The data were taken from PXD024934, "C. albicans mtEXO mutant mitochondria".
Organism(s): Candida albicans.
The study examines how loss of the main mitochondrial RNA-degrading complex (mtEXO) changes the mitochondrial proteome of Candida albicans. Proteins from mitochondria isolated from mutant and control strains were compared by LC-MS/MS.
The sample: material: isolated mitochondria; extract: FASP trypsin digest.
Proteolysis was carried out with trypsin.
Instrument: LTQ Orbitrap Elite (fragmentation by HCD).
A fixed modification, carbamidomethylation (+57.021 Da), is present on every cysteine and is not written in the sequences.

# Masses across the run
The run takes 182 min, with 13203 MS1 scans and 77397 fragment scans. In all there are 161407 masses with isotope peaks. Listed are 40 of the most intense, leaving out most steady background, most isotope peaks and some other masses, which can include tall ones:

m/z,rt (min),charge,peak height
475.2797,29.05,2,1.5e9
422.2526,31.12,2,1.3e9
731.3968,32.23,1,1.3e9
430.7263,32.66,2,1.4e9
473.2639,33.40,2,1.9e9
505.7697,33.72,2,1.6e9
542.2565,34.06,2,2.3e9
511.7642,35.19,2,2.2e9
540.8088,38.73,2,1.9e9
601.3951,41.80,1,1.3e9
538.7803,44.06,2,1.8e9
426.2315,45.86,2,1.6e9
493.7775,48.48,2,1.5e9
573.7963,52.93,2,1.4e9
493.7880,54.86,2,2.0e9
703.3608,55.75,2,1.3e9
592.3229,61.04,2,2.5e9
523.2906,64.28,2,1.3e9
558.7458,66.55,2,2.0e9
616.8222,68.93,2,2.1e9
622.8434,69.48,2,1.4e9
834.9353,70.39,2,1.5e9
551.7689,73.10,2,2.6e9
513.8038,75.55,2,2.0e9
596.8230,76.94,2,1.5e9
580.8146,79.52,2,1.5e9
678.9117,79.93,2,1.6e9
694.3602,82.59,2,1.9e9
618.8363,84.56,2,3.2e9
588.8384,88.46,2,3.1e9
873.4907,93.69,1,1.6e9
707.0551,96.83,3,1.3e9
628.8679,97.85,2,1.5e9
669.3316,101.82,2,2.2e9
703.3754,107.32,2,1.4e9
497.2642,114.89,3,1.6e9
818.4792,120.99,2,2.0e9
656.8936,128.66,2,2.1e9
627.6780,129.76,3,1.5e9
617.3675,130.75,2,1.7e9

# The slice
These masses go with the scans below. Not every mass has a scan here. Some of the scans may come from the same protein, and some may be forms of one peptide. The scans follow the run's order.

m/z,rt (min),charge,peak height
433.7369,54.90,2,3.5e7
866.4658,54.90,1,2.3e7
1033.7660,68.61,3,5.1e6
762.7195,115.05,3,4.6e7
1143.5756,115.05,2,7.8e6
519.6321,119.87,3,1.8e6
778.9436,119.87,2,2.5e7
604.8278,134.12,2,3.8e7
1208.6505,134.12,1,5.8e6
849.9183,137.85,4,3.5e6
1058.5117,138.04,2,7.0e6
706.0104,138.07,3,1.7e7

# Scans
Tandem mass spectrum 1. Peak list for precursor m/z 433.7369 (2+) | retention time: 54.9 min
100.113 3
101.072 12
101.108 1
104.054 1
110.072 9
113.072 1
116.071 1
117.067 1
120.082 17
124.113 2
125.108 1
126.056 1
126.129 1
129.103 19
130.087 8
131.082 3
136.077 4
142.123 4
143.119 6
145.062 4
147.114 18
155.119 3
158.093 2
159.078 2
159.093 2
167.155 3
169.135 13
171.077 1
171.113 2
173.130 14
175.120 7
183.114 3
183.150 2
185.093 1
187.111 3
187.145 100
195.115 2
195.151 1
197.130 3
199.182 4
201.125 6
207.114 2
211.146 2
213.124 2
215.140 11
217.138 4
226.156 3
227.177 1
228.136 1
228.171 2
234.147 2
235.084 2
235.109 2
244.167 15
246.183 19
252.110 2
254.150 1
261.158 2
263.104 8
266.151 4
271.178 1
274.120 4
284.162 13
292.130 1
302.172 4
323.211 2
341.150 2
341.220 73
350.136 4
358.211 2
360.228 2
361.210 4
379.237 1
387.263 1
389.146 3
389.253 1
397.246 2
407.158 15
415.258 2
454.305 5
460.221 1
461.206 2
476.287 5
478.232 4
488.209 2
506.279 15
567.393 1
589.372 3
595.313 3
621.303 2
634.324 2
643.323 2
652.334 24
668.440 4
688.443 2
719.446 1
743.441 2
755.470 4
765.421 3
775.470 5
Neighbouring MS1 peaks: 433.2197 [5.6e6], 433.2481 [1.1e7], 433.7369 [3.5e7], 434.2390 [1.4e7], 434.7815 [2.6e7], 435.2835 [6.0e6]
What each peak is: y1 = 147.114 | y2 = 246.183 | y3 = 361.210 | y5 = 595.313 | y6 = 652.334 | y7 = 765.421 | b2 = 215.140 | y1-H2O = 129.103 | y1-NH3 = 130.087 | y2-H2O = 228.171 | y6-H2O = 634.324 | b2-H2O = 197.130 | b3-H2O = 254.150 | a2 = 187.145 | a3 = 244.167 | internal GSF-H2O = 274.120 | internal GSF = 292.130 | internal SFD = 350.136 | internal GSFD = 407.158 | immonium K = 101.108 | immonium F = 120.082
Potential peptides: {"TLGSFDVK": "99%"}
From: Tricalbin (TCB1, A0A1D8PEY6)

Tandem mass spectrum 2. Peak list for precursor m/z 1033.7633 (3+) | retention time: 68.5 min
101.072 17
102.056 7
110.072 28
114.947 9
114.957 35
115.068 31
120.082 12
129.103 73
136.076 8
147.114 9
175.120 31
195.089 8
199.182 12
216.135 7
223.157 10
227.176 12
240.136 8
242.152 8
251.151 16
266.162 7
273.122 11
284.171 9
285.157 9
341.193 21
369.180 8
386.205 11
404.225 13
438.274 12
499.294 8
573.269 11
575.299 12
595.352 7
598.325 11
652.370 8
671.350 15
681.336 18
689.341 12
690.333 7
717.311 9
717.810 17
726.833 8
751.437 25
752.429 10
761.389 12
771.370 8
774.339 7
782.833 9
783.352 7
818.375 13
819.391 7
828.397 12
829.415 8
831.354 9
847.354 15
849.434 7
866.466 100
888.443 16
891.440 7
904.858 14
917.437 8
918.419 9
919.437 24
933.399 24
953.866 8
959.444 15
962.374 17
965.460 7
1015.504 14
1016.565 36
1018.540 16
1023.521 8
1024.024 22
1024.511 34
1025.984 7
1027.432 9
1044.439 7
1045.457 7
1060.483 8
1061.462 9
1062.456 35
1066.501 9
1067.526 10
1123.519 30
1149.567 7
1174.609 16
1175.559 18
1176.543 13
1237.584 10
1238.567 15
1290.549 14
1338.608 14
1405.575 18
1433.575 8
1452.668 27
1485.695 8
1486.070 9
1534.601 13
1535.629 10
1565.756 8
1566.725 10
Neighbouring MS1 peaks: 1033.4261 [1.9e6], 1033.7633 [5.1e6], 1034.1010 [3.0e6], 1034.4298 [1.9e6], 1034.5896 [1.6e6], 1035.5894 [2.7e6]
What each peak is: y1 = 147.114 | y2 = 284.171 | y3 = 341.193 | y5 = 575.299 | y6 = 689.341 | y7 = 818.375 | y8 = 933.399 | y9 = 1062.456 | y11 = 1290.549 | y12 = 1405.575 | y13 = 1534.601 | b2 = 216.135 | b5 = 573.269 | b7 = 831.354 | b8 = 959.444 | b9 = 1060.483 | b12 = 1433.575 | b12 2+ = 717.311 | b13 2+ = 782.833 | b14 2+ = 847.354 | b15 2+ = 904.858 | b16 2+ = 962.374 | y1-H2O = 129.103 | y2-H2O = 266.162 | y9-H2O = 1044.439 | b16-NH3 2+ = 953.866 | prec-H2O 3+ = 1027.432 | immonium Q = 101.072 | immonium E = 102.056 | immonium H = 110.072 | immonium F = 120.082 | b12 2+ isotope = 717.810
Potential peptides: {"KSNQDEEKTEEDMEDDLEDENSFGHK at M+1": "99%"}
From: Tricalbin (TCB1, A0A1D8PEY6)

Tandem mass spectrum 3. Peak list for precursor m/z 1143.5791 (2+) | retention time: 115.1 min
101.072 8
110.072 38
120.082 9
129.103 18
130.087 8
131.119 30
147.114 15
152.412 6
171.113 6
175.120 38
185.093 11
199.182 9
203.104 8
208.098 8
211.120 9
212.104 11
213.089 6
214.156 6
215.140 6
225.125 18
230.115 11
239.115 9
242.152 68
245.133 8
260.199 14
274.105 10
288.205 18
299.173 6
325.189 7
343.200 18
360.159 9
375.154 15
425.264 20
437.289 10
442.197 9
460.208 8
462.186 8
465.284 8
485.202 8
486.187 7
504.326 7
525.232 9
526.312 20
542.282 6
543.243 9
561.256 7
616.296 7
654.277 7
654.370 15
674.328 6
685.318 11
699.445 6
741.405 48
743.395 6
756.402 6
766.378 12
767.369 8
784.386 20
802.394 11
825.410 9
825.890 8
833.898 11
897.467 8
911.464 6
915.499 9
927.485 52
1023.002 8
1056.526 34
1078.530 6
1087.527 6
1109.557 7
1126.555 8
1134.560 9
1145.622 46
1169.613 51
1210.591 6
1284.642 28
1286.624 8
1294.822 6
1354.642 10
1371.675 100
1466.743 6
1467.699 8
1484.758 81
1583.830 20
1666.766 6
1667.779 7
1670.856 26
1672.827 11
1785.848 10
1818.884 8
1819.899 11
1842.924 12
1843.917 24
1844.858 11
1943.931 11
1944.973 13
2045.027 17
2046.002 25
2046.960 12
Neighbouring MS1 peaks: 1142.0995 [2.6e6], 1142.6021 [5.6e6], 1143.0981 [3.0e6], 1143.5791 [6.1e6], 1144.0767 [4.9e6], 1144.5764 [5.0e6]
What each peak is: y1 = 175.120 | y2 = 288.205 | y3 = 425.264 | y4 = 526.312 | y5 = 654.370 | y6 = 741.405 | y7 = 927.485 | y8 = 1056.526 | y9 = 1169.613 | y10 = 1284.642 | y11 = 1371.675 | y12 = 1484.758 | y13 = 1583.830 | y14 = 1670.856 | y16 = 1842.924 | y18 2+ = 1023.002 | b2 = 242.152 | b3 = 343.200 | b6 = 616.296 | b8 = 802.394 | y11-NH3 = 1354.642 | y12-H2O = 1466.743 | y19-NH3 2+ = 1078.530 | b2-NH3 = 225.125 | b3-H2O = 325.189 | b7-H2O = 685.318 | b8-H2O = 784.386 | b9-H2O = 897.467 | b17-NH3 = 1844.858 | a2 = 214.156 | internal TT-H2O = 185.093 | internal TT = 203.104 | internal TH-CO = 211.120 | internal QT-H2O = 212.104 | internal QT = 230.115 | internal TH = 239.115 | internal TGD = 274.105 | internal TTGD = 375.154 | immonium Q = 101.072 | immonium H = 110.072 | y16 isotope = 1843.917
Potential peptides: {"IQTTGDSVISDLEWSQTHLR": "99%"}
From: Tricalbin (TCB1, A0A1D8PEY6)

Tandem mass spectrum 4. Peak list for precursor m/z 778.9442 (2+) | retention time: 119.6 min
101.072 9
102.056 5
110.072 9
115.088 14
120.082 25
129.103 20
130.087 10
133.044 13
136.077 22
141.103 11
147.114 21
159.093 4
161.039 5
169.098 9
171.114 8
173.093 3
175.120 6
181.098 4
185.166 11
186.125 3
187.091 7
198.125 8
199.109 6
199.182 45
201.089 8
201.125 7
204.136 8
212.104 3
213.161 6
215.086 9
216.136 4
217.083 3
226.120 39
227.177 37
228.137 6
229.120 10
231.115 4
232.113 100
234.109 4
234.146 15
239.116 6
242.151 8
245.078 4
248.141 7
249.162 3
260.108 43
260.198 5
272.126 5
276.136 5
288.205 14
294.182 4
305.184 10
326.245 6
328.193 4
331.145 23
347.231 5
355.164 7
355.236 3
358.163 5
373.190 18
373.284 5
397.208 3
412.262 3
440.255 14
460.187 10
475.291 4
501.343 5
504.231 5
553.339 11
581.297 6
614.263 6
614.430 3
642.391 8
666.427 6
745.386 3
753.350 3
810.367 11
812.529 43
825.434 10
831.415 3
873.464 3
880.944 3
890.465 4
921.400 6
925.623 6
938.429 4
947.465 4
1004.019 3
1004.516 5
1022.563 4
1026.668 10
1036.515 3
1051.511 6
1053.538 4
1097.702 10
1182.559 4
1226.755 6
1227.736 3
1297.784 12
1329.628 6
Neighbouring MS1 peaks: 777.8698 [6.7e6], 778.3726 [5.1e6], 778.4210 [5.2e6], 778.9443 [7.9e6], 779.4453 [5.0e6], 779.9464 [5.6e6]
What each peak is: y1 = 147.114 | y2 = 260.198 | y3 = 373.284 | y4 = 501.343 | y5 = 614.430 | y7 = 812.529 | y8 = 925.623 | y9 = 1026.668 | y10 = 1097.702 | y11 = 1226.755 | y12 = 1297.784 | b2 = 260.108 | b3 = 331.145 | b4 = 460.187 | y1-H2O = 129.103 | y1-NH3 = 130.087 | b6-H2O = 614.263 | a1 = 133.044 | a2 = 232.113 | internal AEA = 272.126 | internal LQL = 355.236 | internal PTLQ = 440.255 | internal PTLQL = 553.339 | internal PTLQLL = 666.427 | immonium Q = 101.072 | immonium E = 102.056
Potential peptides: {"CVAEATIPTLQLLK": "99%"}
From: Tricalbin (TCB1, A0A1D8PEY6)

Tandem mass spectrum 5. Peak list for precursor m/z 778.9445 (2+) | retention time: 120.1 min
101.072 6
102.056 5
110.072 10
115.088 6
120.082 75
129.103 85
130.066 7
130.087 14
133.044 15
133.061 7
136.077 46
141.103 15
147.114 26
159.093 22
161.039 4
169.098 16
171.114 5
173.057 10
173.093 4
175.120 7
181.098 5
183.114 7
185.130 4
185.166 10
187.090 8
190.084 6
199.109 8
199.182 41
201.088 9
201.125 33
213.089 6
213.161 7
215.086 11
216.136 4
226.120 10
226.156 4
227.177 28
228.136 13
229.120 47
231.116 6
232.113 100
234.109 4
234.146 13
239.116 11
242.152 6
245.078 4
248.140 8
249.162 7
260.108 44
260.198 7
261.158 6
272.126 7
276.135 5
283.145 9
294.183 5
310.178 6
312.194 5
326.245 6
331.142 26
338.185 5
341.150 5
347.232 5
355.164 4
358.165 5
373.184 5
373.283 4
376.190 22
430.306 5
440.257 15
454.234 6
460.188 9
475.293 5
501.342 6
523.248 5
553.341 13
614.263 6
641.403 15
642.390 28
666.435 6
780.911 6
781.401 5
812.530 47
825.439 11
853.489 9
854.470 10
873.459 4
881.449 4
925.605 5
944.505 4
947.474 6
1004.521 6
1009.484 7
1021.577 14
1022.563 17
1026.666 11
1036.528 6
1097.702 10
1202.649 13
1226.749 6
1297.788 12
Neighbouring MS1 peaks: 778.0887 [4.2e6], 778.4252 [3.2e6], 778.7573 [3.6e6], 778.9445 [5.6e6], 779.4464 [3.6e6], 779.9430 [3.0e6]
The same precursor as scan 4. Shared peaks include scan 4's y3, y4, y7, y8, y9, y10, y11 and y12.
What each peak is: y1 = 147.114 | y2 = 260.198 | y3 = 373.283 | y4 = 501.342 | y7 = 812.530 | y8 = 925.605 | y9 = 1026.666 | y10 = 1097.702 | y11 = 1226.749 | y12 = 1297.788 | b2 = 260.108 | b3 = 331.142 | b4 = 460.188 | y1-H2O = 129.103 | y1-NH3 = 130.087 | b6-H2O = 614.263 | a1 = 133.044 | a2 = 232.113 | internal AEA = 272.126 | internal TIP-H2O = 294.183 | internal TIP = 312.194 | internal PTLQ = 440.257 | internal PTLQL = 553.341 | immonium Q = 101.072 | immonium E = 102.056
Potential peptides: {"CVAEATIPTLQLLK": "99%"}
From: Tricalbin (TCB1, A0A1D8PEY6)

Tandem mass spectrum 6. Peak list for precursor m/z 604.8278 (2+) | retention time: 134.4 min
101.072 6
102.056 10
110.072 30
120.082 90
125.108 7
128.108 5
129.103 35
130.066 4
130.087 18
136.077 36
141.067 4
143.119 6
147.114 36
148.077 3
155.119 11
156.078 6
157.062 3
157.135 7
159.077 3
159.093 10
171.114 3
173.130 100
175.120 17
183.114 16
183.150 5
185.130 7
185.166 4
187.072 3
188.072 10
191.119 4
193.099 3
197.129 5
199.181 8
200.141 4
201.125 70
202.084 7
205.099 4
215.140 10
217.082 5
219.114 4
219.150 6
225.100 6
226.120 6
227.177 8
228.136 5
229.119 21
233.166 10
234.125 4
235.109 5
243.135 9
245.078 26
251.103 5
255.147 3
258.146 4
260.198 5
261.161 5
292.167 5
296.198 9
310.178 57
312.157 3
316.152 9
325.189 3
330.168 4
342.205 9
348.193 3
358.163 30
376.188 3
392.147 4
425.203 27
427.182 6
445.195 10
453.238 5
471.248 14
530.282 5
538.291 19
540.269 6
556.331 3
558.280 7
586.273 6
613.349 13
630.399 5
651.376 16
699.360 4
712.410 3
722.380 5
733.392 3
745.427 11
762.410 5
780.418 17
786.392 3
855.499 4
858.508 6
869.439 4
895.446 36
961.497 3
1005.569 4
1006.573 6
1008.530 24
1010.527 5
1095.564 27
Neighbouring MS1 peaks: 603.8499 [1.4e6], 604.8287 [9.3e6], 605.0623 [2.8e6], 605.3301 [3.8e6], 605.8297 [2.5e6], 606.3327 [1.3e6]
What each peak is: y1 = 147.114 | y2 = 310.178 | y3 = 425.203 | y4 = 538.291 | y5 = 651.376 | y6 = 780.418 | y7 = 895.446 | y8 = 1008.530 | y9 = 1095.564 | b2 = 201.125 | b5 = 558.280 | y1-H2O = 129.103 | y1-NH3 = 130.087 | y2-H2O = 292.167 | y6-H2O = 762.410 | b2-H2O = 183.114 | b3-H2O = 296.198 | b5-H2O = 540.269 | a2 = 173.130 | a5 = 530.282 | internal LL-CO = 199.181 | internal EL-CO = 215.140 | internal DE-CO = 217.082 | internal LL = 227.177 | internal LD = 229.119 | internal EL = 243.135 | internal DE = 245.078 | internal SLD = 316.152 | internal LLD = 342.205 | internal LDE = 358.163 | internal SLDE = 445.195 | internal LDEL = 471.248 | immonium E = 102.056 | immonium Y = 136.077
Potential peptides: {"LSLDELLDYK": "99%"}
From: Tricalbin (TCB1, A0A1D8PEY6)

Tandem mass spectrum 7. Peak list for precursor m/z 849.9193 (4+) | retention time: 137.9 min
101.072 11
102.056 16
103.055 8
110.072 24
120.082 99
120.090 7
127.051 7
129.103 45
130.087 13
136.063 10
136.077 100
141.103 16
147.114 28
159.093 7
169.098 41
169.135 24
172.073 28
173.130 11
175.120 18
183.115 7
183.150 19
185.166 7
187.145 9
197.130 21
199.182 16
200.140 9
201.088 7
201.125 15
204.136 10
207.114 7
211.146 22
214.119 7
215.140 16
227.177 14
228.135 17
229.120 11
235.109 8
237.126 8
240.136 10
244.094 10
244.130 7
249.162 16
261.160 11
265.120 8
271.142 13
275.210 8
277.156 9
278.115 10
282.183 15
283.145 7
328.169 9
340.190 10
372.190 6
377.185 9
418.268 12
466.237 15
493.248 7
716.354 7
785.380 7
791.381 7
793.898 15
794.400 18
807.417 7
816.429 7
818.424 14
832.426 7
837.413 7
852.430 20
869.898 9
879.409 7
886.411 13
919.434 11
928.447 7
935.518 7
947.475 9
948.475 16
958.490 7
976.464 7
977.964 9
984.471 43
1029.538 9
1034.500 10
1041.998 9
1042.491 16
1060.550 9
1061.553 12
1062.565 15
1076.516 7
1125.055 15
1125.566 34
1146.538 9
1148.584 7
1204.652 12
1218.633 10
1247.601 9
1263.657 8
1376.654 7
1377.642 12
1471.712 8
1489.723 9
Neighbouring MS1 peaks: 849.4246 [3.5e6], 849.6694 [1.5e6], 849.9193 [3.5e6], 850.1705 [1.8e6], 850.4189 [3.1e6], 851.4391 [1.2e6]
What each peak is: y1 = 147.114 | y2 = 275.210 | y6 = 791.381 | y8 = 1034.500 | y14 2+ = 886.411 | y16 2+ = 984.471 | y18 2+ = 1076.516 | y19 2+ = 1125.055 | b2 = 172.073 | b3 = 271.142 | b4 = 372.190 | b10 = 1146.538 | y1-H2O = 129.103 | y1-NH3 = 130.087 | internal PAL = 282.183 | internal PVM = 328.169 | immonium Q = 101.072 | immonium E = 102.056 | immonium F = 120.082 | immonium Y = 136.077 | y19 2+ isotope = 1125.566
Potential peptides: {"GNVTYTLSFYPALPVMSLQDYKDEEEEKK at M+2": "90%"}
From: Tricalbin (TCB1, A0A1D8PEY6)

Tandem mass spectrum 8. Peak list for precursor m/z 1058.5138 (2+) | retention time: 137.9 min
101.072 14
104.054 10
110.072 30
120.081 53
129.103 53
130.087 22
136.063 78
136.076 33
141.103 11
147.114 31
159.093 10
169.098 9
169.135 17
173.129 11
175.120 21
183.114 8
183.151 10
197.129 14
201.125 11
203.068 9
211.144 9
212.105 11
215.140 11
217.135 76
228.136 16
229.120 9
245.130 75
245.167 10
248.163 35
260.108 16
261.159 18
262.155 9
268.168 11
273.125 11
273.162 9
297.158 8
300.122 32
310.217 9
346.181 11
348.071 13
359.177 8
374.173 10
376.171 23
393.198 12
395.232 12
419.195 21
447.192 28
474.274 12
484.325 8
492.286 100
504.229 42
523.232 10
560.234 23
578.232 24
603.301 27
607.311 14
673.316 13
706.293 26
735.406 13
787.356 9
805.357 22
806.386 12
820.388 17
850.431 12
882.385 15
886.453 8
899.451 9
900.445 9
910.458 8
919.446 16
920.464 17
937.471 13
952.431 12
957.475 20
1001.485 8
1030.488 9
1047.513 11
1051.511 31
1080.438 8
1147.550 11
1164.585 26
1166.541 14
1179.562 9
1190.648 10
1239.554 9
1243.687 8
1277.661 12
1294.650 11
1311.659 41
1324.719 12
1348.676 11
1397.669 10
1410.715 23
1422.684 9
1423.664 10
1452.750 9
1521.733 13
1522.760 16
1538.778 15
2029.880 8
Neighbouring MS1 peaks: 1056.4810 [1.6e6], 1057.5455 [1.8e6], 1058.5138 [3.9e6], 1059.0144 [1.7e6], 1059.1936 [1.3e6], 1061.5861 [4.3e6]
What each peak is: y1 = 147.114 | y2 = 248.163 | y3 = 395.232 | y4 = 492.286 | y5 = 607.311 | y6 = 735.406 | y7 = 850.431 | y8 = 937.471 | y9 = 1051.511 | y10 = 1164.585 | y11 = 1311.659 | y12 = 1410.715 | y13 = 1538.778 | y16 2+ = 957.475 | b2 = 203.068 | b3 = 300.122 | b4 = 447.192 | b5 = 578.232 | b6 = 706.293 | b7 = 805.357 | b8 = 952.431 | b10 = 1179.562 | y1-H2O = 129.103 | y1-NH3 = 130.087 | y4-H2O = 474.274 | y8-H2O = 919.446 | y11-NH3 = 1294.650 | y15-NH3 2+ = 900.445 | b7-H2O = 787.356 | b9-H2O = 1047.513 | a4 = 419.195 | internal MQV = 359.177 | internal PFM = 376.171 | internal PFMQ = 504.229 | internal PFMQV = 603.301 | immonium Q = 101.072 | immonium M = 104.054 | immonium F = 120.081
Potential peptides: {"SDPFMQVFLNSDKDPFTK": "99%"}
From: Tricalbin (TCB1, A0A1D8PEY6)

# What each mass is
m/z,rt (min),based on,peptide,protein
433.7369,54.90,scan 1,TLGSFDVK,TCB1
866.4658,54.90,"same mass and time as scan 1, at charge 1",TLGSFDVK,TCB1
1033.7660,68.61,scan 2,KSNQDEEKTEEDMEDDLEDENSFGHK at M+1,TCB1
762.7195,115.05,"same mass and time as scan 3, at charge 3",IQTTGDSVISDLEWSQTHLR,TCB1
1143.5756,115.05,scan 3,IQTTGDSVISDLEWSQTHLR,TCB1
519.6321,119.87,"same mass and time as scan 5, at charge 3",CVAEATIPTLQLLK,TCB1
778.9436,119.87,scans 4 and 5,CVAEATIPTLQLLK,TCB1
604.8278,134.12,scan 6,LSLDELLDYK,TCB1
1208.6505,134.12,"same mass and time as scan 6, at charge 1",LSLDELLDYK,TCB1
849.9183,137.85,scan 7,GNVTYTLSFYPALPVMSLQDYKDEEEEKK at M+2,TCB1
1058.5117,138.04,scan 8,SDPFMQVFLNSDKDPFTK,TCB1
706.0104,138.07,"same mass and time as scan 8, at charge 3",SDPFMQVFLNSDKDPFTK,TCB1

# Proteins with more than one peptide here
- Scans 1, 2, 3, 4, 5, 6, 7 and 8: 7 peptides of Tricalbin (TCB1, A0A1D8PEY6). These scans cover residues 770-777, 811-839, 873-898, 901-910, 954-973, 986-999 and 1064-1081 of its 1228 residues.